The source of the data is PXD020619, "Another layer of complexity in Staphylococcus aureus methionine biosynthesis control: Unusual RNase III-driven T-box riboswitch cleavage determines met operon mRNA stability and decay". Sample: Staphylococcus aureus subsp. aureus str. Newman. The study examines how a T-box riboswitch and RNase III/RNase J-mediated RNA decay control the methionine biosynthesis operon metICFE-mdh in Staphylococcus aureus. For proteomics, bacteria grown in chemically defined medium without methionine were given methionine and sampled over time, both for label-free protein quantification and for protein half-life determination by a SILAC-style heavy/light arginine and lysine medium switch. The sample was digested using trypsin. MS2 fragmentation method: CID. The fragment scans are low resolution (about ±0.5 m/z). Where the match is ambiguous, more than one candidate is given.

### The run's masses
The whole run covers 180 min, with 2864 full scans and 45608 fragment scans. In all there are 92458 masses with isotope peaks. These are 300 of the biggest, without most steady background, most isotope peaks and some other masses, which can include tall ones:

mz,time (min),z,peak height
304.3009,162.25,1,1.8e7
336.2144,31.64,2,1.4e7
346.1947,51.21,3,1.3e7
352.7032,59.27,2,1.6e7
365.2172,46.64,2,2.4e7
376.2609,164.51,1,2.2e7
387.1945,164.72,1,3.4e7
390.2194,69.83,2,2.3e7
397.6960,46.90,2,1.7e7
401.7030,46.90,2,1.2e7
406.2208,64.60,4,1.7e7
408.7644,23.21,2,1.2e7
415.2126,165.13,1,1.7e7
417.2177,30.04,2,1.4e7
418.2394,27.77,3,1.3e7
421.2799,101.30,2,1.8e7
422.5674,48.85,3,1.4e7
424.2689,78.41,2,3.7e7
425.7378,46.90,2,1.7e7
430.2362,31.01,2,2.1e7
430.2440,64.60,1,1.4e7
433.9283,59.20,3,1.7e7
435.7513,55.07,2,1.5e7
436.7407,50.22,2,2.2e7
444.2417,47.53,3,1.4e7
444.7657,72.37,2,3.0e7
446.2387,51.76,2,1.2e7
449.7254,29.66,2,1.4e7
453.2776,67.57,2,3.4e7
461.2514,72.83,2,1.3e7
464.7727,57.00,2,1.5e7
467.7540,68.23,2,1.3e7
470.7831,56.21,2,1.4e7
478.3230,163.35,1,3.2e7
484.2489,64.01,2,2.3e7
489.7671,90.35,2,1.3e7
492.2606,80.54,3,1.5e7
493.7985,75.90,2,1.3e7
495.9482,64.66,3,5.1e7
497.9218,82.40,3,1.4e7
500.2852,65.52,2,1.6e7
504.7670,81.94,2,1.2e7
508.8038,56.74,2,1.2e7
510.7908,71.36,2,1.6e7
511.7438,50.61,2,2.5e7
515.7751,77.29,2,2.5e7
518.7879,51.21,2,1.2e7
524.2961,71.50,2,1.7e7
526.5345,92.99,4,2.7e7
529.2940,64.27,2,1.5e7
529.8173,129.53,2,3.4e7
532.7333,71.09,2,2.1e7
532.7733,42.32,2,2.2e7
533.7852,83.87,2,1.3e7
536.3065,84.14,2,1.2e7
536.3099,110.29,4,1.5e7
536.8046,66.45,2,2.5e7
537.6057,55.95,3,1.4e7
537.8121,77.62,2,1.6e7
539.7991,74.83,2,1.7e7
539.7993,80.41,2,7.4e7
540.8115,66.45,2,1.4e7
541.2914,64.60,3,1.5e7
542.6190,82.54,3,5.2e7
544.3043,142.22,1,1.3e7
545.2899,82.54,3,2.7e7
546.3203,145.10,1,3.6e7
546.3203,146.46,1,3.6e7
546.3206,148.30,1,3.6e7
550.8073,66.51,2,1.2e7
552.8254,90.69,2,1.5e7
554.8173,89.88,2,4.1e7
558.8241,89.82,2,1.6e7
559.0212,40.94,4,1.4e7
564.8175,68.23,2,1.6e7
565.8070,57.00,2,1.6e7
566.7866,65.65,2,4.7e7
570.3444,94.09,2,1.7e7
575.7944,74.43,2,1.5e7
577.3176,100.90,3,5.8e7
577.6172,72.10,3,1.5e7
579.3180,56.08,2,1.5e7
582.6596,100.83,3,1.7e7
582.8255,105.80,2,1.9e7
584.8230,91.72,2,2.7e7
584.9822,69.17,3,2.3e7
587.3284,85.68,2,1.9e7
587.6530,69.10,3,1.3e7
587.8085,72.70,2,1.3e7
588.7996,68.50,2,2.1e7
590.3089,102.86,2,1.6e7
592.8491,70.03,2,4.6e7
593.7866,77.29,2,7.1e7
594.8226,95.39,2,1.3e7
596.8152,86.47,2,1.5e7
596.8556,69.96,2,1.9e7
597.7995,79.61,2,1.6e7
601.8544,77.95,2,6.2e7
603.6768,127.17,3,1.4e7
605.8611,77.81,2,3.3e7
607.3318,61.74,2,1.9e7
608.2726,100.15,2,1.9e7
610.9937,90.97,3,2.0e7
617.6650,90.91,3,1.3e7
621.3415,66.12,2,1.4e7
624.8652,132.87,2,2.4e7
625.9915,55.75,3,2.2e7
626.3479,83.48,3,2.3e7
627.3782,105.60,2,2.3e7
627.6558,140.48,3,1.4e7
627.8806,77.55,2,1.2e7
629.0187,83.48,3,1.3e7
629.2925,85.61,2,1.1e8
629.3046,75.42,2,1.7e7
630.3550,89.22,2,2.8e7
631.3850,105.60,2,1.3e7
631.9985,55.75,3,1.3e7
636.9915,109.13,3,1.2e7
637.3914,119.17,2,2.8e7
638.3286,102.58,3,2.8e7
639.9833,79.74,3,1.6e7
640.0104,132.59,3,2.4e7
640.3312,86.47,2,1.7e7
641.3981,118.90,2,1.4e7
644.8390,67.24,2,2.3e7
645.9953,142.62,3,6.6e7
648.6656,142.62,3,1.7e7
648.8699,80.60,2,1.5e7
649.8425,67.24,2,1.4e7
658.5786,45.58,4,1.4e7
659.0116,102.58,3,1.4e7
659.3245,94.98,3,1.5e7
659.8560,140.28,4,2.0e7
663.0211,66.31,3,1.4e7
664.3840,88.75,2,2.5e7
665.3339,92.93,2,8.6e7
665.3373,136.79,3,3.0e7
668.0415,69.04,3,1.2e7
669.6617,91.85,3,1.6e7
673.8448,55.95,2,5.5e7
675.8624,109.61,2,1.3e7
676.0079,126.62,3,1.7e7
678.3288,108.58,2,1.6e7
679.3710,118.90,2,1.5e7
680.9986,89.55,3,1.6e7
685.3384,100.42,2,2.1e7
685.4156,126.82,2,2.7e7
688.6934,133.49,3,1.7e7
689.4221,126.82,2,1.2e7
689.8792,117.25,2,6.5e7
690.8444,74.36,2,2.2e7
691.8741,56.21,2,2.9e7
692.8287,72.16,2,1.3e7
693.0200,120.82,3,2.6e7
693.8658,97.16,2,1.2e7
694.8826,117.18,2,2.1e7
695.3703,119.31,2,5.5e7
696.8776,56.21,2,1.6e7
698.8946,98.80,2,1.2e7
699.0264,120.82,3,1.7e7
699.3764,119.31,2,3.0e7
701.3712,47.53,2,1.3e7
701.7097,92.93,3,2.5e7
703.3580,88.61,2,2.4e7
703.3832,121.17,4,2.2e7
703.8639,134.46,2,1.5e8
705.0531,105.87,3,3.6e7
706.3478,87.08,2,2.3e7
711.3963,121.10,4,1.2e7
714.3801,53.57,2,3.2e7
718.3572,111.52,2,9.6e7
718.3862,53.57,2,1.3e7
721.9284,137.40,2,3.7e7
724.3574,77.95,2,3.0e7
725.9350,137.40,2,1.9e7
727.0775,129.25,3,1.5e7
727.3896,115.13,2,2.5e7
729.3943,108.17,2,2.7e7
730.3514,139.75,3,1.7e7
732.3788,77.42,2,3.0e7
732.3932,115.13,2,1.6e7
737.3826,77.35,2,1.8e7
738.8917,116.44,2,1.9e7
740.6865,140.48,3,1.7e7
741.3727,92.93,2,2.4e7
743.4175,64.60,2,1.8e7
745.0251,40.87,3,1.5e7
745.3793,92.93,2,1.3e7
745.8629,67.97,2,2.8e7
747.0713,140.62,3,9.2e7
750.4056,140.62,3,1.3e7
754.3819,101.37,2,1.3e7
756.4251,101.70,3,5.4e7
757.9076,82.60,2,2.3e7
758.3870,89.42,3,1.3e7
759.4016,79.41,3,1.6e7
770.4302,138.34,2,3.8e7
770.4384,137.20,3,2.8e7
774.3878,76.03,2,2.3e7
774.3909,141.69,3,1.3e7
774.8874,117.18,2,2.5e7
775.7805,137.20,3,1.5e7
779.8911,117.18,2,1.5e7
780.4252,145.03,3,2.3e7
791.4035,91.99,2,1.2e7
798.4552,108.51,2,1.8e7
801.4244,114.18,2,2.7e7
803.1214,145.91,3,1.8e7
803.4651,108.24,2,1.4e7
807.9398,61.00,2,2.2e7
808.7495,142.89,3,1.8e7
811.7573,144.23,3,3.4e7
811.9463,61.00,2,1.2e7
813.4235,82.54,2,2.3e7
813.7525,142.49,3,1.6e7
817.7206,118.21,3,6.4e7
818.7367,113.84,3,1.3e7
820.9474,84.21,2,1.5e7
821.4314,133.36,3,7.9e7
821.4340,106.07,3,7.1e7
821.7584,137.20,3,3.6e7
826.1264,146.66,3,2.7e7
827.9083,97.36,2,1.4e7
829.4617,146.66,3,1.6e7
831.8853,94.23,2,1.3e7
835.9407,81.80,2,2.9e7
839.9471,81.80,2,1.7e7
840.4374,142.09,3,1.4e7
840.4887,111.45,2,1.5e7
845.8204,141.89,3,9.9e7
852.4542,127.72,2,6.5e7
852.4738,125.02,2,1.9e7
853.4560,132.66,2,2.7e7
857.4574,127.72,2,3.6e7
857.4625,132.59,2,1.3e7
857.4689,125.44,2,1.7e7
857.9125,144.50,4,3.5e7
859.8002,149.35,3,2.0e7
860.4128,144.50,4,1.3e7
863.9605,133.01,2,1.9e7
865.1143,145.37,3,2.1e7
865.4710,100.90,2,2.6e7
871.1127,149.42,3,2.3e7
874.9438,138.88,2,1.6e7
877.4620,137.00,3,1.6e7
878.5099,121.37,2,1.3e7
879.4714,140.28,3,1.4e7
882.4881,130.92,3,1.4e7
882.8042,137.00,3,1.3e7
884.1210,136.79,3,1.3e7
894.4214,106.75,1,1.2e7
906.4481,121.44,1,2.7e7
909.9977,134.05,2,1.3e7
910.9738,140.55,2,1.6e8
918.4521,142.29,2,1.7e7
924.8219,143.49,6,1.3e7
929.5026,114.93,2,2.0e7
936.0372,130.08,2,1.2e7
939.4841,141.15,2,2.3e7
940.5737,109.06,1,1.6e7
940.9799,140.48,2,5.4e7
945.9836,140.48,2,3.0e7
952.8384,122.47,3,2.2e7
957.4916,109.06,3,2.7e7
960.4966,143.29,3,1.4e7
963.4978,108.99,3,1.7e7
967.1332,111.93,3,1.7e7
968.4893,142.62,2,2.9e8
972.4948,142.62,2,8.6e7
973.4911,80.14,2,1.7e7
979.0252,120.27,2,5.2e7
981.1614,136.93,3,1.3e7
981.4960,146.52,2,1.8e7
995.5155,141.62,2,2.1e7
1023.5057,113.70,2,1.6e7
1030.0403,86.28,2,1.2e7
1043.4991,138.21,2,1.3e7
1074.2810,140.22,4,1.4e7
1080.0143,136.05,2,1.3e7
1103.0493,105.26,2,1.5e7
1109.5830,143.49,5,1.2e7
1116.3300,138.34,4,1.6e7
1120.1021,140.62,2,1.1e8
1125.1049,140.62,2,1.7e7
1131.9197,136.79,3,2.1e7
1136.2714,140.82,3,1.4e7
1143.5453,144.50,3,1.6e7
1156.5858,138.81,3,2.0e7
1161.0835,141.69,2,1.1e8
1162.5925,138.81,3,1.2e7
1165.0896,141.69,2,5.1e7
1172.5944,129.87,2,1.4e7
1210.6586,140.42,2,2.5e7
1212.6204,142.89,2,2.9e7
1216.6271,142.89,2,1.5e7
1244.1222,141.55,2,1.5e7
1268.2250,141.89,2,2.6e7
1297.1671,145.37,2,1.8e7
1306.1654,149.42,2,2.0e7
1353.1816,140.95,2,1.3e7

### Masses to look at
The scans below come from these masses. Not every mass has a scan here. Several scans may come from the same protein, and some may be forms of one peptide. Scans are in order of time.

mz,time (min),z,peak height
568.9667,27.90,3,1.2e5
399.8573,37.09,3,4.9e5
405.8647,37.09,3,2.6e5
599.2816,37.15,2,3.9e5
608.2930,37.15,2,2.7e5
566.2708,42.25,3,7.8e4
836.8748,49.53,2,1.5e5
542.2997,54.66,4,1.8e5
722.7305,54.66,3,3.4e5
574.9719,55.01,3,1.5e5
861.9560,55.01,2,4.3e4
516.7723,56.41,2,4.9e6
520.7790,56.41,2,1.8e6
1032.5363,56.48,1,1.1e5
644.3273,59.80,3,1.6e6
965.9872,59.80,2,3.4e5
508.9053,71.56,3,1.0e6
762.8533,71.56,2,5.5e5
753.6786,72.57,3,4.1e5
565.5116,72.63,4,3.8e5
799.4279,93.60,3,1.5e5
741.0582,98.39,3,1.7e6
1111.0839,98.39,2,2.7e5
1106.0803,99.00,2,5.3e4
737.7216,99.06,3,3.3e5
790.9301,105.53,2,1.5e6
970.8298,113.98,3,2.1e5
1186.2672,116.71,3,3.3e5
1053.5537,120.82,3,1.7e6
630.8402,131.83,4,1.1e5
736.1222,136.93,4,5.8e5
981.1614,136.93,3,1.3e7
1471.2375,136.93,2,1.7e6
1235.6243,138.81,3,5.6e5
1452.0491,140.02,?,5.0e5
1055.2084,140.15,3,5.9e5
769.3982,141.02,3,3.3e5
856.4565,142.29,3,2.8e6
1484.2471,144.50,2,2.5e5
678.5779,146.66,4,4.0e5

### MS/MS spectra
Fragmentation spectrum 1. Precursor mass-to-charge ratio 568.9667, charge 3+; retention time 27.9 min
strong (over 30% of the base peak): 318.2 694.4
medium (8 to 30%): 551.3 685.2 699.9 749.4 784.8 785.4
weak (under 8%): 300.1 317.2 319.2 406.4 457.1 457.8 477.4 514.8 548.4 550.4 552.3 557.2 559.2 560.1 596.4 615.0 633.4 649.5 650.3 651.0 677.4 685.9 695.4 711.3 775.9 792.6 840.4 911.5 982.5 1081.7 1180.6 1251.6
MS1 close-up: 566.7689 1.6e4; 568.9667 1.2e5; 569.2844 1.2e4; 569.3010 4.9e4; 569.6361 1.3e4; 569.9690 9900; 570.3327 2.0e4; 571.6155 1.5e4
Fragment assignments: y(2) at 318.2; y(5) at 633.4; y(5)^2 at 317.2; y(9)^2 at 514.8; y(11)^2 at 615.0; y(12)^2 at 650.3; y(13)^2 at 699.9; y(14)^2 at 749.4; y(15)^2 at 784.8; b(5) at 477.4; b(6) at 548.4; b(7) at 677.4; b(8) at 792.6; b(14)^2 at 694.4; y(2)-H2O at 300.1; b(14)-H2O^2 at 685.2
Sequences that fit:
1) K[Label:13C(6)15N(2)]AVVAAEDSGK[Label:13C(6)15N(2)]AEDYK[Label:13C(6)15N(2)]	firm
Source protein: Uncharacterized protein SAV0968 (SAV0968, Q99VC2)

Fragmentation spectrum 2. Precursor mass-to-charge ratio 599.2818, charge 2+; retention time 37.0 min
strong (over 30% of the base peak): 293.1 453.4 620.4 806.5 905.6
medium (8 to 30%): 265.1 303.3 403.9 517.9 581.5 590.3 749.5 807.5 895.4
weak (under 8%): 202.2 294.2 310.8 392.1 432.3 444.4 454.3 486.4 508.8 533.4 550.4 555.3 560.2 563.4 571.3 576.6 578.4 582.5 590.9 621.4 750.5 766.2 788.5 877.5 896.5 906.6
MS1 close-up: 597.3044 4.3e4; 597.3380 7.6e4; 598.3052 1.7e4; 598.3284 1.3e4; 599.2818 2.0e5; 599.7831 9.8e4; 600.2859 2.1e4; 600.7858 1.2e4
Fragment assignments: y(2) at 303.3; y(3) at 432.3; y(4) at 563.4; y(5) at 620.4; y(6) at 749.5; y(7) at 806.5; y(7)^2 at 403.9; y(8) at 905.6; y(8)^2 at 453.4; y(9)^2 at 517.9; b(2) at 293.1; b(5) at 578.4; b(8) at 895.4; y(7)-H2O at 788.5; b(5)-H2O at 560.2; b(8)-H2O at 877.5; a(2) at 265.1; p-H2O^2 at 590.3; y(5) M+1 at 621.4; y(6) M+1 at 750.5; y(7) M+1 at 807.5; b(8) M+1 at 896.5; y(8) M+1 at 906.6
Sequences that fit:
1) YEVGEGMEKR	firm
Source protein: Elongation factor Ts (tsf, A6QGF7)

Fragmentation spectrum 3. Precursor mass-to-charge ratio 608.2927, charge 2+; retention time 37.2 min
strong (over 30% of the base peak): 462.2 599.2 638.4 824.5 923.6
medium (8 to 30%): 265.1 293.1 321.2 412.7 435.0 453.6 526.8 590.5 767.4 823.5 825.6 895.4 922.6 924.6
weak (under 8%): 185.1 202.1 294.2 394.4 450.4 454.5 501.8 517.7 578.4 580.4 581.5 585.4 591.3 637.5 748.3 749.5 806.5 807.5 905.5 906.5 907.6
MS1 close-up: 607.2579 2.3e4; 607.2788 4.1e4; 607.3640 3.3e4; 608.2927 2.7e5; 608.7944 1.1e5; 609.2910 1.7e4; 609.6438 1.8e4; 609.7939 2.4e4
Relative to scan 2, the neutral mass is about 18.02 Da heavier. Recurring here: scan 2's b(2), b(5) and b(8). Moved by the same mass: scan 2's y(2) to 321.2, y(3) to 450.4, y(4) to 581.5, y(5) to 638.4, y(6) to 767.4.
Fragment assignments: y(1) at 185.1; y(2) at 321.2; y(3) at 450.4; y(4) at 581.5; y(5) at 638.4; y(6) at 767.4; y(7) at 824.5; y(7)^2 at 412.7; y(8) at 923.6; y(8)^2 at 462.2; y(9)^2 at 526.8; b(2) at 293.1; b(5) at 578.4; b(8) at 895.4; y(6)-H2O at 749.5; y(7)-H2O at 806.5; y(7)-NH3 at 807.5; y(8)-H2O at 905.5; y(8)-NH3 at 906.5; b(7)-H2O at 748.3; a(2) at 265.1; p-H2O^2 at 599.2; y(7) M+1 at 825.6; y(8) M+1 at 924.6
Sequences that fit:
1) YEVGEGMEK[Label:13C(6)15N(2)]R[Label:13C(6)15N(4)]	firm
Source protein: Elongation factor Ts (tsf, A6QGF7)

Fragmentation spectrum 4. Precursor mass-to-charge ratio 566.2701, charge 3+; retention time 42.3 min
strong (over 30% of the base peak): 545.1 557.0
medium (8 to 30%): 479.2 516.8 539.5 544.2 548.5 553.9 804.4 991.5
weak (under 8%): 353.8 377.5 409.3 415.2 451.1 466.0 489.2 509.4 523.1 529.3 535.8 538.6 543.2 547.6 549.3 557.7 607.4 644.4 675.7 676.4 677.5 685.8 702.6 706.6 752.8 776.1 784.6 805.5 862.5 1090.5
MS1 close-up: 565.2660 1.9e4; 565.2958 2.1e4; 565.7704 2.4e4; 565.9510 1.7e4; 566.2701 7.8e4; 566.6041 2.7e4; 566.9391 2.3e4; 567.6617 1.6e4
Fragment assignments: y(4) at 479.2; y(5) at 607.4; y(6)^2 at 353.8; b(3) at 415.2; b(4) at 529.3; b(5) at 676.4; b(7) at 862.5; b(8) at 991.5; b(9) at 1090.5; b(12)^2 at 702.6; b(13)^2 at 776.1
Sequences that fit:
1) REENFADEVKGQM[Oxidation]K	good
Source protein: Elongation factor Ts (tsf, A6QGF7)

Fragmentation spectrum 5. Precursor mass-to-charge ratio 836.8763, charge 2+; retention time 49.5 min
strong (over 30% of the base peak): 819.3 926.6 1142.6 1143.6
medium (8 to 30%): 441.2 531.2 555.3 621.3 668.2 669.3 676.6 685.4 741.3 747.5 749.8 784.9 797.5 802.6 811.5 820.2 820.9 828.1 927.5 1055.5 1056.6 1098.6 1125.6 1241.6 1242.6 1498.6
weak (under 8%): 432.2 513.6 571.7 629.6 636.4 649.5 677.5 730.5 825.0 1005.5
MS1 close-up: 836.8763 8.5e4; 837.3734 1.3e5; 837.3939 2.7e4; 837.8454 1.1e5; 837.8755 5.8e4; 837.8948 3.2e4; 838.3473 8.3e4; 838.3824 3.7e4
Fragment assignments: y(3) at 441.2; y(4) at 555.3; y(6) at 797.5; y(7) at 926.6; y(8) at 1055.5; y(9) at 1142.6; y(9)^2 at 571.7; y(10) at 1241.6; y(10)^2 at 621.3; b(4) at 432.2; b(5) at 531.2; b(7) at 747.5; b(9) at 1005.5; b(7)-NH3 at 730.5; y(11)^2 or b(12)^2 at 685.4; y(12)^2 or b(13)^2 at 749.8; b(13) or y(12) at 1498.6; p-H2O^2 at 828.1; y(7) M+1 at 927.5; y(8) M+1 at 1056.6; y(9) M+1 at 1143.6; y(10) M+1 at 1242.6
Sequences that fit:
1) SSEQVSEEEINHER	firm
Source protein: Elongation factor Ts (tsf, A6QGF7)

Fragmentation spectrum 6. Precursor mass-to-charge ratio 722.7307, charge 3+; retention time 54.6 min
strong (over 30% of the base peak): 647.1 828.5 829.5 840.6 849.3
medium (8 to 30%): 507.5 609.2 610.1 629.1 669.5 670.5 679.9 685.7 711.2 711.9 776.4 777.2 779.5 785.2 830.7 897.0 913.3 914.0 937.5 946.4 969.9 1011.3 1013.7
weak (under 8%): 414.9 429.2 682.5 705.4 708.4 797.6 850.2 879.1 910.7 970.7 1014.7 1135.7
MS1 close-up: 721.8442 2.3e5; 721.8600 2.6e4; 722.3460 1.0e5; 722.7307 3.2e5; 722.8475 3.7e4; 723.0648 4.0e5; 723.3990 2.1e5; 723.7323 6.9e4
Fragment assignments: y(7) at 828.5; y(7)^2 at 414.9; y(9) at 1013.7; y(9)^2 at 507.5; y(11)^2 at 629.1; y(12)^2 at 685.7; y(14)^2 at 785.2; y(15)^2 at 849.3; y(16)^2 at 913.3; y(16)^3 at 609.2; y(17)^2 at 969.9; y(17)^3 at 647.1; y(18)^3 at 679.9; b(7) at 797.6; b(8) at 910.7; b(17)^2 at 946.4; y(13)-H2O^2 at 711.9; b(6)-H2O at 708.4; b(7)-H2O at 779.5; b(10)-H2O at 1135.7; y(7) M+1 at 829.5; y(9) M+1 at 1014.7
Sequences that fit:
1) EVLKQQALNEGKPENIVEK	firm
Source protein: Elongation factor Ts (tsf, A6QGF7)

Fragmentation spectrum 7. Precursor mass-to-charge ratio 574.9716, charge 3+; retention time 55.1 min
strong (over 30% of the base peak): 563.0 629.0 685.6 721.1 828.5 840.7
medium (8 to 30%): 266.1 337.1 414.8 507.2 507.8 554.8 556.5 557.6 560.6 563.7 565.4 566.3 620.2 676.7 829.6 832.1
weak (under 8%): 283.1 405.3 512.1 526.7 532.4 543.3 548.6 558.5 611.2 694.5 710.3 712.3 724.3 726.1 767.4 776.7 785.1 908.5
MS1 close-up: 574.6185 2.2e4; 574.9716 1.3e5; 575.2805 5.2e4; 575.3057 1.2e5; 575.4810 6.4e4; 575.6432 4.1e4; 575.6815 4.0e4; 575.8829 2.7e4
Relative to scan 6, this peptide measures about 443.28 Da lighter. Shared peaks include that scan's y(7), y(7)^2, y(9)^2, y(11)^2, y(12)^2 and y(14)^2. Shifted by that mass, divided by the ion's charge: that scan's b(17)^2 to 724.3 (b(13)^2 here).
Fragment assignments: y(7) at 828.5; y(7)^2 at 414.8; y(9)^2 at 507.2; y(11)^2 at 629.0; y(12)^2 at 685.6; y(13)^2 at 721.1; y(14)^2 at 785.1; b(2) at 283.1; b(6) at 710.3; b(7) at 767.4; b(13)^2 at 724.3; b(2)-NH3 at 266.1; b(3)-NH3 at 337.1; y(7) M+1 at 829.6
Sequences that fit:
1) [Delta:H(2)C(2)]-QQALNEGKPENIVEK	good
Source protein: Elongation factor Ts (tsf, A6QGF7)

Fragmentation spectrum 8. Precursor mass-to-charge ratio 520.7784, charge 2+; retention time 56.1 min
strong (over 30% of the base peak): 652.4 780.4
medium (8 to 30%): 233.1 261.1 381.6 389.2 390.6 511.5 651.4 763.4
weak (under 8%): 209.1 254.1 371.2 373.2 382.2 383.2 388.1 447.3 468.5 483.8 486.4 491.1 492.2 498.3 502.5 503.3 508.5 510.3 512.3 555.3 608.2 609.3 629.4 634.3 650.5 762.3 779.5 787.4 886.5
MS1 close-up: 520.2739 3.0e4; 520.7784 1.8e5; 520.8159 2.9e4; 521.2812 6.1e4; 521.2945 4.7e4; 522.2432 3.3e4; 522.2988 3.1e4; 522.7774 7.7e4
Fragment assignments: y(5) at 555.3; y(6) at 652.4; y(7) at 780.4; y(7)^2 at 390.6; b(2) at 261.1; b(3) at 389.2; b(7) at 787.4; y(7)-H2O at 762.3; y(7)-NH3 at 763.4; y(7)-H2O^2 at 381.6; a(2) at 233.1; p-H2O^2 at 511.5
Sequences that fit:
1) FLQPGDEVK[Label:13C(6)15N(2)]	firm
Source protein: Uncharacterized protein SAV0968 (SAV0968, Q99VC2)

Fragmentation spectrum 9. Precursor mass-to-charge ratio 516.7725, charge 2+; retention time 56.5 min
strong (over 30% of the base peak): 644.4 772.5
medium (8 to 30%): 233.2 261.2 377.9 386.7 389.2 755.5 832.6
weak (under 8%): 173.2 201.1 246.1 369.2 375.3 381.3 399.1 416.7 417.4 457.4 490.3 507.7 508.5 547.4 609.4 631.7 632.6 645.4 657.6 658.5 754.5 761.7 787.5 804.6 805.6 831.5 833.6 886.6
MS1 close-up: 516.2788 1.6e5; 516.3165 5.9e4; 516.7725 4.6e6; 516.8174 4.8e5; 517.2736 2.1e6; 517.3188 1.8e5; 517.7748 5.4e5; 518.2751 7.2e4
Against scan 8, this peptide measures about 8.01 Da lighter. The peaks in common include that scan's b(2) and b(3). Moved by the same mass, divided by the ion's charge: scan 8's y(5) to 547.4, y(6) to 644.4, y(7) to 772.5, y(7)^2 to 386.7.
Fragment assignments: y(3) at 375.3; y(5) at 547.4; y(6) at 644.4; y(7) at 772.5; y(7)^2 at 386.7; b(2) at 261.2; b(3) at 389.2; y(7)-H2O at 754.5; y(7)-NH3 at 755.5; y(7)-H2O^2 at 377.9; a(2) at 233.2; y(6) M+1 at 645.4
Sequences that fit:
1) FLQPGDEVK	firm
Source protein: Uncharacterized protein SAV0968 (SAV0968, Q99VC2)

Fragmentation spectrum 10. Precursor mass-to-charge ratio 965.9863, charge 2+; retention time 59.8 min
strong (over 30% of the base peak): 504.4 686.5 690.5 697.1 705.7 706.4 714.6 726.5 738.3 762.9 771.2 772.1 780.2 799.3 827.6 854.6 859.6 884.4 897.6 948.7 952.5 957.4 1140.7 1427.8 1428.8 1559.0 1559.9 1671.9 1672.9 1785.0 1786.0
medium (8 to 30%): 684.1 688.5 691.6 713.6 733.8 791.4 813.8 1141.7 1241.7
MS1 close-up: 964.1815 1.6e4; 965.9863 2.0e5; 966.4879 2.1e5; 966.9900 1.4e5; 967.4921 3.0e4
Fragment assignments: y(4) at 504.4; y(6) at 690.5; y(7) at 791.4; y(13)^2 at 738.3; y(15)^2 at 859.6; b(6) at 726.5; b(7) at 854.6; b(10) at 1140.7; b(11) at 1241.7; b(13) at 1427.8; b(13)^2 at 714.6; b(14) at 1559.0; b(14)^2 at 780.2; b(15) at 1671.9; b(16) at 1785.0; p-H2O^2 at 957.4; b(10) M+1 at 1141.7; b(13) M+1 at 1428.8; b(14) M+1 at 1559.9; b(15) M+1 at 1672.9; b(16) M+1 at 1786.0
Sequences that fit:
1) VNNEIRQDGNTGEMILK	firm
Source protein: Uncharacterized protein SAV0968 (SAV0968, Q99VC2)

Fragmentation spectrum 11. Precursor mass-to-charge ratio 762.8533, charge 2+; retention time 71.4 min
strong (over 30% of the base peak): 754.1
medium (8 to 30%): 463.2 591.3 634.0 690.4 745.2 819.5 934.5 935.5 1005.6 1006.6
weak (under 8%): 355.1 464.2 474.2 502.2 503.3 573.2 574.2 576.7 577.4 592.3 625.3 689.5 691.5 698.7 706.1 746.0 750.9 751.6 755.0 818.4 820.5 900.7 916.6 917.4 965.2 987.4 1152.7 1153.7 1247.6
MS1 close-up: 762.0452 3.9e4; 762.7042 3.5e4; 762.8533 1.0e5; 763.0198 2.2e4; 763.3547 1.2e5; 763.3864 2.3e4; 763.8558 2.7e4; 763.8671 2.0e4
Fragment assignments: y(4) at 463.2; y(6) at 690.4; y(7) at 819.5; y(8) at 934.5; y(9) at 1005.6; y(10) at 1152.7; y(11)^2 at 634.0; b(11) at 1247.6; y(9)-H2O at 987.4; b(3)-H2O at 355.1; b(4)-H2O at 502.2; b(5)-H2O at 573.2; b(7)-NH3 at 818.4; b(5) or y(5) at 591.3; p-H2O^2 at 754.1; y(4) M+1 at 464.2; y(6) M+1 at 691.5; y(7) M+1 at 820.5; y(8) M+1 at 935.5; y(9) M+1 at 1006.6; y(10) M+1 at 1153.7
Sequences that fit:
1) EENFADEVKGQMK	firm
Source protein: Elongation factor Ts (tsf, A6QGF7)

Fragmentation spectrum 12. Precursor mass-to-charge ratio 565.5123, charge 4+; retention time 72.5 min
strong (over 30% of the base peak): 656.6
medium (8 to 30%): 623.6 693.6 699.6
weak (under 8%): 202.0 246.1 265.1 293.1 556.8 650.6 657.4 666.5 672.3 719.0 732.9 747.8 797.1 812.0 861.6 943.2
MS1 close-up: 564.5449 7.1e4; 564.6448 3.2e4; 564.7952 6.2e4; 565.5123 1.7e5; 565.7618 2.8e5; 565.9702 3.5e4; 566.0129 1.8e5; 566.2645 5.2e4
Fragment assignments: y(2) at 246.1; y(16)^3 at 623.6; y(17)^3 at 656.6; y(18)^3 at 699.6; b(2) at 293.1; b(17)^3 at 672.3; y(18)-H2O^3 at 693.6; a(2) at 265.1
Sequences that fit:
1) YEVGEGMEKREENFADEVK	good
Source protein: Elongation factor Ts (tsf, A6QGF7)

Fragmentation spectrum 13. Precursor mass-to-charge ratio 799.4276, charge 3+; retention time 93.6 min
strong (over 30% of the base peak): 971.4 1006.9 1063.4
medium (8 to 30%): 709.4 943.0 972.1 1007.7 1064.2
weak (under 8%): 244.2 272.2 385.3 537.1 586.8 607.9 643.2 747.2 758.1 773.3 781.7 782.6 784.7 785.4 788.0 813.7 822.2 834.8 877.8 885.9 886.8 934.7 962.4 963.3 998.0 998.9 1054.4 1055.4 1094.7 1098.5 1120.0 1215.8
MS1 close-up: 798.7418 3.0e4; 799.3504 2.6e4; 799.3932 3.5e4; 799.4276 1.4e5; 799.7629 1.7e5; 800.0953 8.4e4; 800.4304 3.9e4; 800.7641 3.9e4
Fragment assignments: y(12)^2 at 758.1; y(13)^2 at 822.2; y(14)^2 at 885.9; y(15)^2 at 943.0; y(16)^2 at 971.4; y(17)^2 at 1006.9; y(18)^2 at 1063.4; y(18)^3 at 709.4; b(2) at 272.2; a(2) at 244.2
Sequences that fit:
1) [Carbamidomethyl]-TLLAGLQQNHTLDFQEQVRK	fair
Source protein: Uncharacterized protein SAV0968 (SAV0968, Q99VC2), if the peptide is right

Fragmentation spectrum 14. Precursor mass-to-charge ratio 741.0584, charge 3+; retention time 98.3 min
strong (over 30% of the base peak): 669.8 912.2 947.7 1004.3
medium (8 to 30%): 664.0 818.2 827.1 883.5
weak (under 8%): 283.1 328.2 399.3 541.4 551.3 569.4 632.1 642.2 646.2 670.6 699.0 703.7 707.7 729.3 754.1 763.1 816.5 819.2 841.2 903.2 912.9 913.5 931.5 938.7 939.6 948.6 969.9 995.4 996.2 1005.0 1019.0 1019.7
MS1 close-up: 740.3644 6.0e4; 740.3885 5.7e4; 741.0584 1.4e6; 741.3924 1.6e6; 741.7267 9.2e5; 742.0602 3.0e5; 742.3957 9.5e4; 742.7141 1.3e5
Fragment assignments: y(4) at 541.4; y(6) at 816.5; y(7) at 931.5; y(11)^2 at 699.0; y(12)^2 at 763.1; y(13)^2 at 827.1; y(14)^2 at 883.5; y(15)^2 at 912.2; y(16)^2 at 947.7; y(17)^2 at 1004.3; y(17)^3 at 669.8; b(3) at 328.2; b(4) at 399.3; b(6) at 569.4; b(13)^2 at 703.7; b(15)^2 at 841.2; b(18)^2 at 1019.0; y(7)-H2O at 913.5; y(13)-H2O^2 at 818.2; y(17)-H2O^3 at 664.0
Sequences that fit:
1) TLLAGLQQNHTLDFQEQVR[Label:13C(6)15N(4)]	firm
Source protein: Uncharacterized protein SAV0968 (SAV0968, Q99VC2)

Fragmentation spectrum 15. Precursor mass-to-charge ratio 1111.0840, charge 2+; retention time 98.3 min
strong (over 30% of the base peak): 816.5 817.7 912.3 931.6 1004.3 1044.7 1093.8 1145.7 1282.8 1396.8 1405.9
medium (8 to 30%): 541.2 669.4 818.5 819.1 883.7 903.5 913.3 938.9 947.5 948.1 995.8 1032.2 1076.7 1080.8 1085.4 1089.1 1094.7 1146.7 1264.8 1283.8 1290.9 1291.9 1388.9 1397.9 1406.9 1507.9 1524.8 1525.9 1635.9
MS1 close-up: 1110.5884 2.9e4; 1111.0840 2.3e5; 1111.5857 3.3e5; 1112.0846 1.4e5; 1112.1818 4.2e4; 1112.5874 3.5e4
Same neutral mass as scan 14, in a different charge state and at about the same time. Shared peaks include scan 14's y(6), y(7), y(14)^2, y(15)^2, y(16)^2 and y(17)^2.
Fragment assignments: y(5) at 669.4; y(6) at 816.5; y(7) at 931.6; y(8) at 1044.7; y(9) at 1145.7; y(10) at 1282.8; y(11) at 1396.8; y(12) at 1524.8; y(14)^2 at 883.7; y(15)^2 at 912.3; y(16)^2 at 947.5; y(17)^2 at 1004.3; b(10) at 1076.7; b(12) at 1290.9; b(13) at 1405.9; y(10)-H2O at 1264.8; y(12)-NH3 at 1507.9; y(13)-NH3 at 1635.9; y(9) M+1 at 1146.7; y(10) M+1 at 1283.8; b(12) M+1 at 1291.9; y(11) M+1 at 1397.9; b(13) M+1 at 1406.9; y(12) M+1 at 1525.9
Sequences that fit:
1) TLLAGLQQNHTLDFQEQVR[Label:13C(6)15N(4)]	firm
Source protein: Uncharacterized protein SAV0968 (SAV0968, Q99VC2)

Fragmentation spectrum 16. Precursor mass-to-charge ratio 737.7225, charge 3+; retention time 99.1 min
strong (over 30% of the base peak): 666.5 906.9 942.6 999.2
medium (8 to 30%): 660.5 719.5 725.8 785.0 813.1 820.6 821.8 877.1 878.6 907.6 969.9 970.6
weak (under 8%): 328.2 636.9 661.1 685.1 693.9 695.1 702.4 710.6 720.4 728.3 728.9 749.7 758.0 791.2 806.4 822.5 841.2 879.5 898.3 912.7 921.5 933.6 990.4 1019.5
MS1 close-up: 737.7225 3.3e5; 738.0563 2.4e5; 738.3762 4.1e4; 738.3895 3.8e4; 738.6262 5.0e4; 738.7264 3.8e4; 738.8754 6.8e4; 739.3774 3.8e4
Relative to scan 14, this peptide measures about 10.01 Da lighter. Recurring here: scan 14's b(3) and b(15)^2. Moved by the same mass, divided by the ion's charge: scan 14's y(6) to 806.4, y(11)^2 to 693.9, y(12)^2 to 758.0, y(14)^2 to 878.6, y(15)^2 to 906.9.
Fragment assignments: y(6) at 806.4; y(11)^2 at 693.9; y(12)^2 at 758.0; y(14)^2 at 878.6; y(15)^2 at 906.9; y(16)^2 at 942.6; y(17)^2 at 999.2; y(17)^3 at 666.5; b(3) at 328.2; b(15)^2 at 841.2; b(17)^2 at 969.9; y(13)-H2O^2 at 813.1; y(17)-H2O^3 at 660.5
Sequences that fit:
1) TLLAGLQQNHTLDFQEQVR	firm
Source protein: Uncharacterized protein SAV0968 (SAV0968, Q99VC2)

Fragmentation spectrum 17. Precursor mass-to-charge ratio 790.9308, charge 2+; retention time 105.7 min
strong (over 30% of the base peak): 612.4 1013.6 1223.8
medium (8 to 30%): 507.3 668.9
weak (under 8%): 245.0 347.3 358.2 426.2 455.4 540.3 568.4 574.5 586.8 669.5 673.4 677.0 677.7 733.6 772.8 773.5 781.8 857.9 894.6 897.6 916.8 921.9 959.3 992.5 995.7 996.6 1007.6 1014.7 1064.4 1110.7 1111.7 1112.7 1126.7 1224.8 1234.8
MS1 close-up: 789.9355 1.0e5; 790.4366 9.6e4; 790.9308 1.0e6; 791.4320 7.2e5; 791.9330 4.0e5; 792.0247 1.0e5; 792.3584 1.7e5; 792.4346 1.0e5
Fragment assignments: y(3) at 347.3; y(5) at 574.5; y(6) at 673.4; y(9) at 1013.6; y(9)^2 at 507.3; y(10) at 1126.7; y(11) at 1223.8; y(11)^2 at 612.4; y(12)^2 at 668.9; y(13)^2 at 733.6; b(3) at 358.2; b(4) at 455.4; b(5) at 568.4; b(9) at 1007.6; b(11) at 1234.8; y(9)-H2O at 995.7; y(9)-NH3 at 996.6; a(5) at 540.3; y(9) M+1 at 1014.7; y(11) M+1 at 1224.8
Sequences that fit:
1) DELPLPENVNIVTK	firm
Source protein: Uncharacterized protein SAV0968 (SAV0968, Q99VC2)

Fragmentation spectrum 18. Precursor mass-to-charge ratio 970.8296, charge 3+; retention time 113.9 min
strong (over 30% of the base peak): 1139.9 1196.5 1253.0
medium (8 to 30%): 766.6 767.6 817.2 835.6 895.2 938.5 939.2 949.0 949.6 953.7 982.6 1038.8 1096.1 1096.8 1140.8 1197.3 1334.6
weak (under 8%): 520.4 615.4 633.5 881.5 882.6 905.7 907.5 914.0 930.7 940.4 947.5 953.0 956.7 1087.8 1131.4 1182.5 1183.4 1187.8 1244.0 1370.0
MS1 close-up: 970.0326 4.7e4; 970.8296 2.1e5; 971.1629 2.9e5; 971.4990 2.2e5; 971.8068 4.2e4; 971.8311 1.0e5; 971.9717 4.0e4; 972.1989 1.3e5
Fragment assignments: y(7) at 767.6; y(8) at 882.6; y(14)^2 at 766.6; y(15)^2 at 817.2; y(17)^2 at 895.2; y(18)^2 at 938.5; y(20)^2 at 1038.8; y(21)^2 at 1096.1; y(22)^2 at 1139.9; y(23)^2 at 1196.5; y(24)^2 at 1253.0; y(25)^2 at 1334.6; b(5) at 520.4; b(6) at 633.5; b(8) at 835.6; y(24)-H2O^2 at 1244.0; b(6)-H2O at 615.4; b(9)-H2O at 930.7; b(19)-H2O^2 at 956.7
Sequences that fit:
1) TAAYLLSDLSSGVTGENIHVDSGFHAIK[Label:13C(6)15N(2)]	firm
Source protein: Enoyl-[acyl-carrier-protein] reductase [NADPH] (NWMN_0881, A0A0H3K7V7)

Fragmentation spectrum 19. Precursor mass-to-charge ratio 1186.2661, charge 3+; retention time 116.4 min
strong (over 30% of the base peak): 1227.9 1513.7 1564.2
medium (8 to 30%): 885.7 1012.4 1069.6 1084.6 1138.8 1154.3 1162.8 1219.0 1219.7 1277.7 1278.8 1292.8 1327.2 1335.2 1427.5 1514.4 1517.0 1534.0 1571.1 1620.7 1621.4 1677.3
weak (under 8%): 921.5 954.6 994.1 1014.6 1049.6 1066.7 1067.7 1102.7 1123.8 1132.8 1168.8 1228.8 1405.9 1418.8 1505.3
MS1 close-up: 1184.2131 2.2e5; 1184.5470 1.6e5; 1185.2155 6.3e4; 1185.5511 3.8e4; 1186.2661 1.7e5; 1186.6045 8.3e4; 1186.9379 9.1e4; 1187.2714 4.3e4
Fragment assignments: y(9) at 885.7; y(10) at 1014.6; y(12) at 1292.8; y(13) at 1405.9; y(14) at 1534.0; y(22)^2 at 1227.9; y(24)^2 at 1335.2; y(28)^2 at 1513.7; y(29)^2 at 1564.2; y(33)^3 at 1162.8; b(12) at 1102.7; b(32)^2 at 1677.3; y(14)-NH3 at 1517.0; y(26)-H2O^2 at 1418.8; b(12)-H2O at 1084.6; b(31)^2 or y(30)^2 at 1620.7
Sequences that fit:
1) AASSLTGDNATIPN[Deamidated]HKDITDQLDYEGELGIVIGK	tentative
2) AASSLTGDNATIPNHKDITDQLDYEGELGIVIGK isolated at M+1	speculative
3) AASSLTGDNATIPNHKDITDQ[Deamidated]LDYEGELGIVIGK	speculative
Source protein: Uncharacterized protein SAV0968 (SAV0968, Q99VC2)

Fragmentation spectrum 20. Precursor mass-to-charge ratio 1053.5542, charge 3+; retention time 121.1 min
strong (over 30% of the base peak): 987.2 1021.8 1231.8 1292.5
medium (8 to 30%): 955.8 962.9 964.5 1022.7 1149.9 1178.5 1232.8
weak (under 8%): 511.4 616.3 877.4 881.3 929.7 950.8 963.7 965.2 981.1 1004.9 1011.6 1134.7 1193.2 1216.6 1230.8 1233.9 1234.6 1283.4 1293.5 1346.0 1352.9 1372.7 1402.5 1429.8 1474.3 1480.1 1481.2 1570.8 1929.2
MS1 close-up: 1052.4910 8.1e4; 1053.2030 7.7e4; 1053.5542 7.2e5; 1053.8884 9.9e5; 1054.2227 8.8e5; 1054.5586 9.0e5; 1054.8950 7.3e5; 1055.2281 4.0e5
Fragment assignments: y(9) at 1021.8; y(9)^2 at 511.4; y(10) at 1134.7; y(11) at 1231.8; y(17)^2 at 962.9; y(20)^2 at 1149.9; y(21)^2 at 1178.5; y(23)^2 at 1292.5; y(24)^2 at 1372.7; y(27)^2 at 1480.1; y(27)^3 at 987.2; b(12) at 1234.6; b(15) at 1570.8; b(18)^2 at 964.5; y(23)-H2O^2 at 1283.4; b(12)-H2O at 1216.6; b(18)-H2O^2 at 955.8; b(23)-H2O^2 at 1230.8; y(9) M+1 at 1022.7; y(11) M+1 at 1232.8
Sequences that fit:
1) SLTGGC[Carbamidomethyl]PMGPYIVTK[Label:13C(6)15N(2)]DELPLPENVNIVTK[Label:13C(6)15N(2)]	good
Source protein: Uncharacterized protein SAV0968 (SAV0968, Q99VC2)

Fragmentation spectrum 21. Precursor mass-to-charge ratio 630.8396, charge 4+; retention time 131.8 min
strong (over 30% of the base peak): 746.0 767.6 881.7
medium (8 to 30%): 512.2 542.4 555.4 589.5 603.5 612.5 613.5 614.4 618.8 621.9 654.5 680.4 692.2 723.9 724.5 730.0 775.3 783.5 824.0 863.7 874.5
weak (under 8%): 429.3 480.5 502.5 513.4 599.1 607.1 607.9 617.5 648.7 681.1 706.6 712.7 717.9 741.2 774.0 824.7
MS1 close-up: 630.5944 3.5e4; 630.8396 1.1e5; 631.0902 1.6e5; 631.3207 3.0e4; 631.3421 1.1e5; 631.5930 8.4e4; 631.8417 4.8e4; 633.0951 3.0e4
Fragment assignments: y(5) at 612.5; y(10)^2 at 555.4; y(11)^2 at 599.1; y(12)^2 at 680.4; y(13)^2 at 723.9; y(14)^2 at 767.6; y(14)^3 at 512.2; y(15)^2 at 824.0; y(16)^2 at 881.7; y(19)^3 at 692.2; y(20)^3 at 730.0; b(8) at 874.5; b(5)-H2O at 542.4
Sequences that fit:
1) EGFLLAQDISSYSLTIVAHEAKK	firm
Source protein: Enoyl-[acyl-carrier-protein] reductase [NADPH] (NWMN_0881, A0A0H3K7V7)

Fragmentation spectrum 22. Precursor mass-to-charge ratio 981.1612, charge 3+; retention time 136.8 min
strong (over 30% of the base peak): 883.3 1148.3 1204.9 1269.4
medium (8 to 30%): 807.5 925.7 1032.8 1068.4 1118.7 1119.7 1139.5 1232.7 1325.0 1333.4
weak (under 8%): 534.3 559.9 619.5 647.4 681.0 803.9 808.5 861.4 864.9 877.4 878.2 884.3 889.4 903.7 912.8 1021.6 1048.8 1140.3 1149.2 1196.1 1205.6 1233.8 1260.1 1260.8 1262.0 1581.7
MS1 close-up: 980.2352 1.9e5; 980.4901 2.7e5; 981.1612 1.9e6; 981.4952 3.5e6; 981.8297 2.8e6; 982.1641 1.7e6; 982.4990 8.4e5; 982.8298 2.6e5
Fragment assignments: y(7) at 807.5; y(9) at 1021.6; y(10) at 1118.7; y(10)^2 at 559.9; y(11) at 1232.7; y(12)^2 at 681.0; y(14)^2 at 803.9; y(16)^2 at 925.7; y(18)^2 at 1032.8; y(20)^2 at 1148.3; y(21)^2 at 1204.9; y(22)^2 at 1269.4; y(23)^2 at 1333.4; b(4) at 534.3; b(5) at 647.4; b(13) at 1581.7; y(23)-NH3^2 at 1325.0; y(23)-H2O^3 at 883.3; y(19)^2 or b(18)^2 at 1068.4; y(20)-NH3^2 or y(20)-H2O^2 at 1139.5; y(7) M+1 at 808.5; y(10) M+1 at 1119.7; y(11) M+1 at 1233.8
Sequences that fit:
1) YLQEIC[Carbamidomethyl]AVDQDFVKNPDVTVEAFLK	firm
Source protein: Elongation factor Ts (tsf, A6QGF7)

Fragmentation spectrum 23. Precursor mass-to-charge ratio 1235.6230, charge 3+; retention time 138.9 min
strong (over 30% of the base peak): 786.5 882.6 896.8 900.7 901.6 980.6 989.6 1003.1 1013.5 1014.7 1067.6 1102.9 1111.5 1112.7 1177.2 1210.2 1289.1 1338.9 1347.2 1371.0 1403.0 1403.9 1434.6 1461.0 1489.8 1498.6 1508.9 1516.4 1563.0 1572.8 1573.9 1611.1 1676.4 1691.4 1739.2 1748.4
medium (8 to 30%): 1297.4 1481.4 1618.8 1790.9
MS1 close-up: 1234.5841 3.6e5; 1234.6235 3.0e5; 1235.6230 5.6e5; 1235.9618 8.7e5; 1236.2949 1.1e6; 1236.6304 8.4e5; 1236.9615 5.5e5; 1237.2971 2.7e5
Fragment assignments: y(7) at 786.5; y(9) at 1013.5; y(12) at 1371.0; y(14) at 1572.8; b(15) at 1790.9; b(17)^2 at 1003.1; b(22)^2 at 1297.4; b(28)-NH3^2 at 1618.8; y(16)^2 or y(8) at 900.7; y(14) M+1 at 1573.9
Sequences that fit:
1) LLEQLNQPEAHLYQIDVQSDEEVINGFEQIGK[Label:13C(6)15N(2)]	good
Source protein: Enoyl-[acyl-carrier-protein] reductase [NADPH] (NWMN_0881, A0A0H3K7V7)

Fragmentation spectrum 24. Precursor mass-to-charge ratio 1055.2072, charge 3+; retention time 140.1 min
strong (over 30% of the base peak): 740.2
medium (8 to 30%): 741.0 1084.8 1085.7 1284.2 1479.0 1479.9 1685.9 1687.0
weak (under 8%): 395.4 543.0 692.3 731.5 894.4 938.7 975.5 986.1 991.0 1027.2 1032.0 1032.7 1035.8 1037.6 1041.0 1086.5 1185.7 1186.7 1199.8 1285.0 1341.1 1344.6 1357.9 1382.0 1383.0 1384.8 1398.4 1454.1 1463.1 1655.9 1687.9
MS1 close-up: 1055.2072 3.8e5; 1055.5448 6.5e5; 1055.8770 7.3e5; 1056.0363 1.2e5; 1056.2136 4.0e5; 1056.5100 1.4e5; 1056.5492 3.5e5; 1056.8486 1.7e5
Fragment assignments: y(10) at 1084.8; y(10)^2 at 543.0; y(13) at 1382.0; y(14) at 1479.0; y(14)^2 at 740.2; b(14) at 1685.9; b(18)^2 at 1041.0; b(24)^2 at 1357.9; y(10) M+1 at 1085.7
Sequences that fit:
1) AEDYKISFNDIEFLPPVTPPNNVIAFGR	good
Source protein: Uncharacterized protein SAV0968 (SAV0968, Q99VC2)

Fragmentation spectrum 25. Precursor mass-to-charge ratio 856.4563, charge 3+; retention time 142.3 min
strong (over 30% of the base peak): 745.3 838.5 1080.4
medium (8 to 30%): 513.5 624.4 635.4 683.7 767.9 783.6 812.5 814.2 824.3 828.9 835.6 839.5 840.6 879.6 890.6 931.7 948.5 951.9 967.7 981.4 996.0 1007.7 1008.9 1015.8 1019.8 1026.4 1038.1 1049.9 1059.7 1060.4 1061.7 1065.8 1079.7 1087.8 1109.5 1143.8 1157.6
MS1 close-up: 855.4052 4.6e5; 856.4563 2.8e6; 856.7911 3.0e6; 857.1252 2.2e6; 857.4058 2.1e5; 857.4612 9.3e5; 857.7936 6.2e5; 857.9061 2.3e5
Fragment assignments: no assignments
Sequences that fit: unidentified

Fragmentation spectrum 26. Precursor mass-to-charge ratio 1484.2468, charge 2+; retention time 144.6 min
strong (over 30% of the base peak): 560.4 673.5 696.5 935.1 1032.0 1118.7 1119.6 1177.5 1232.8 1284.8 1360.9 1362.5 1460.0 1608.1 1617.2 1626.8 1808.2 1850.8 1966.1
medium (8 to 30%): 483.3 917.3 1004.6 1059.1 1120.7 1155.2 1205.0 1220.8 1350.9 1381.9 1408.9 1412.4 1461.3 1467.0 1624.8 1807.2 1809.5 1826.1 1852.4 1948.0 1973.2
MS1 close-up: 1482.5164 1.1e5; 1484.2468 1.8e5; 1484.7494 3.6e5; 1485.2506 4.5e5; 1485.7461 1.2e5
Fragment assignments: y(10) at 1118.7; y(11) at 1232.8; y(12) at 1360.9; y(13) at 1460.0; y(21)^2 at 1205.0; b(4) at 560.4; b(5) at 673.5; y(9)-NH3 at 1004.6; y(17)-NH3 at 1948.0; y(19)-H2O^2 at 1059.1
Sequences that fit:
1) [Delta:H(2)C(2)]-YLQEIC[Carbamidomethyl]AVDQDFVKNPDVTVEAFLK	tentative
Source protein: Elongation factor Ts (tsf, A6QGF7), if the peptide is right

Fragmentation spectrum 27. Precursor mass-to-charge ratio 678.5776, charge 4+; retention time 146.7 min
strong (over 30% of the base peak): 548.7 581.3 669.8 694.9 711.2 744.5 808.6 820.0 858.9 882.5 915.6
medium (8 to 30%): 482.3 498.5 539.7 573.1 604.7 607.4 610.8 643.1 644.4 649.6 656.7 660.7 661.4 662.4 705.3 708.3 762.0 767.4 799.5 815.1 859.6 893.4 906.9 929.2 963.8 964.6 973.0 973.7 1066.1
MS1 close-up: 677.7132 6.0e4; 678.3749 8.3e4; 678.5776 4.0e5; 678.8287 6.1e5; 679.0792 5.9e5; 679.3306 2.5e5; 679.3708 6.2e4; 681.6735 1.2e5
Fragment assignments: y(6) at 708.3; y(12)^2 at 694.9; y(13)^2 at 744.5; y(14)^2 at 808.6; y(15)^2 at 858.9; y(15)^3 at 573.1; y(16)^2 at 915.6; y(16)^3 at 610.8; y(17)^2 at 973.0; y(18)^2 at 1066.1; y(18)^3 at 711.2; b(4) at 482.3; b(5) at 581.3; b(6) at 767.4; b(7) at 882.5; b(8)^2 at 498.5; b(9)^2 at 548.7; b(11)^2 at 662.4; b(14)-H2O^2 at 820.0; b(16)-H2O^2 at 929.2
Sequences that fit:
1) R[Label:13C(6)15N(4)]EDAVWDLTQVFADFAEGDFHPK[Label:13C(6)15N(2)]	good
Source protein: Uncharacterized protein SAV0968 (SAV0968, Q99VC2)

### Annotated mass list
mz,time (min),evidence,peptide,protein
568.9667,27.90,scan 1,K[Label:13C(6)15N(2)]AVVAAEDSGK[Label:13C(6)15N(2)]AEDYK[Label:13C(6)15N(2)],SAV0968
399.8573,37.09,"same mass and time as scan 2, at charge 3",YEVGEGMEKR,tsf
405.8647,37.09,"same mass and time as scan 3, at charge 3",YEVGEGMEK[Label:13C(6)15N(2)]R[Label:13C(6)15N(4)],tsf
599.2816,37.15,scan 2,YEVGEGMEKR,tsf
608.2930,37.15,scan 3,YEVGEGMEK[Label:13C(6)15N(2)]R[Label:13C(6)15N(4)],tsf
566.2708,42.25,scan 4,REENFADEVKGQM[Oxidation]K,tsf
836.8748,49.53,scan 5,SSEQVSEEEINHER,tsf
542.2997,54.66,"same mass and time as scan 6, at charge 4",EVLKQQALNEGKPENIVEK,tsf
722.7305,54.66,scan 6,EVLKQQALNEGKPENIVEK,tsf
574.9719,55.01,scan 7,[Delta:H(2)C(2)]-QQALNEGKPENIVEK,tsf
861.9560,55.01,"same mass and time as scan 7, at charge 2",[Delta:H(2)C(2)]-QQALNEGKPENIVEK,tsf
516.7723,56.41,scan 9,FLQPGDEVK,SAV0968
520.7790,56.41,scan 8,FLQPGDEVK[Label:13C(6)15N(2)],SAV0968
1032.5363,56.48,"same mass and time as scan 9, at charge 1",FLQPGDEVK,SAV0968
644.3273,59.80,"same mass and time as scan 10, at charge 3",VNNEIRQDGNTGEMILK,SAV0968
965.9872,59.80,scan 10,VNNEIRQDGNTGEMILK,SAV0968
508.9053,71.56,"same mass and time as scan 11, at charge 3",EENFADEVKGQMK,tsf
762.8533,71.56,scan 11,EENFADEVKGQMK,tsf
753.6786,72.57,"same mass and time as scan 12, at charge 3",YEVGEGMEKREENFADEVK,tsf
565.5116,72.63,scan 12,YEVGEGMEKREENFADEVK,tsf
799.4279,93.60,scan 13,[Carbamidomethyl]-TLLAGLQQNHTLDFQEQVRK (uncertain),"SAV0968, if the peptide is right"
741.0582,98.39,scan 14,TLLAGLQQNHTLDFQEQVR[Label:13C(6)15N(4)],SAV0968
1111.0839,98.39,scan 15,TLLAGLQQNHTLDFQEQVR[Label:13C(6)15N(4)],SAV0968
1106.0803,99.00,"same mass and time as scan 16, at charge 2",TLLAGLQQNHTLDFQEQVR,SAV0968
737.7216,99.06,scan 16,TLLAGLQQNHTLDFQEQVR,SAV0968
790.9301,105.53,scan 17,DELPLPENVNIVTK,SAV0968
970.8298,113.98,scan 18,TAAYLLSDLSSGVTGENIHVDSGFHAIK[Label:13C(6)15N(2)],Enoyl-[acyl-carrier-protein] reductase [NADPH] (A0A0H3K7V7)
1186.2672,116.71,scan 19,AASSLTGDNATIPN[Deamidated]HKDITDQLDYEGELGIVIGK (modification uncertain),SAV0968
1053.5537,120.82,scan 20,SLTGGC[Carbamidomethyl]PMGPYIVTK[Label:13C(6)15N(2)]DELPLPENVNIVTK[Label:13C(6)15N(2)],SAV0968
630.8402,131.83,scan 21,EGFLLAQDISSYSLTIVAHEAKK,Enoyl-[acyl-carrier-protein] reductase [NADPH] (A0A0H3K7V7)
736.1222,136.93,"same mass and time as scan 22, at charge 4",YLQEIC[Carbamidomethyl]AVDQDFVKNPDVTVEAFLK,tsf
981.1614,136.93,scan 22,YLQEIC[Carbamidomethyl]AVDQDFVKNPDVTVEAFLK,tsf
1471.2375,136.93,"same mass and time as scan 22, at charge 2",YLQEIC[Carbamidomethyl]AVDQDFVKNPDVTVEAFLK,tsf
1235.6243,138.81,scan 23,LLEQLNQPEAHLYQIDVQSDEEVINGFEQIGK[Label:13C(6)15N(2)],Enoyl-[acyl-carrier-protein] reductase [NADPH] (A0A0H3K7V7)
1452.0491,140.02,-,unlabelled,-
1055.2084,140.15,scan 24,AEDYKISFNDIEFLPPVTPPNNVIAFGR,SAV0968
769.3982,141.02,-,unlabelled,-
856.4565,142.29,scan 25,unlabelled,-
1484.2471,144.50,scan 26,[Delta:H(2)C(2)]-YLQEIC[Carbamidomethyl]AVDQDFVKNPDVTVEAFLK (only a guess),"tsf, if the peptide is right"
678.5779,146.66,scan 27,R[Label:13C(6)15N(4)]EDAVWDLTQVFADFAEGDFHPK[Label:13C(6)15N(2)],SAV0968

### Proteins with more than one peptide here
- Scans 1, 8, 9, 10, 14, 15, 16, 17, 19, 20, 24 and 27: 9 peptides of Uncharacterized protein SAV0968 (SAV0968, Q99VC2). These scans cover residues 20-100, 122-155, 195-240 and 277-285 of its 300 residues. Scan 13 may belong here too.
- Scans 2, 3, 4, 5, 6, 7, 11, 12 and 22: 8 peptides of Elongation factor Ts (tsf, A6QGF7). These scans cover residues 194-226, 235-259 and 271-293 of its 293 residues. Scan 26 may belong here too.
- Scans 18, 21 and 23: 3 peptides of Enoyl-[acyl-carrier-protein] reductase [NADPH] (NWMN_0881, A0A0H3K7V7). These scans cover residues 51-82, 112-134 and 229-256 of its 256 residues.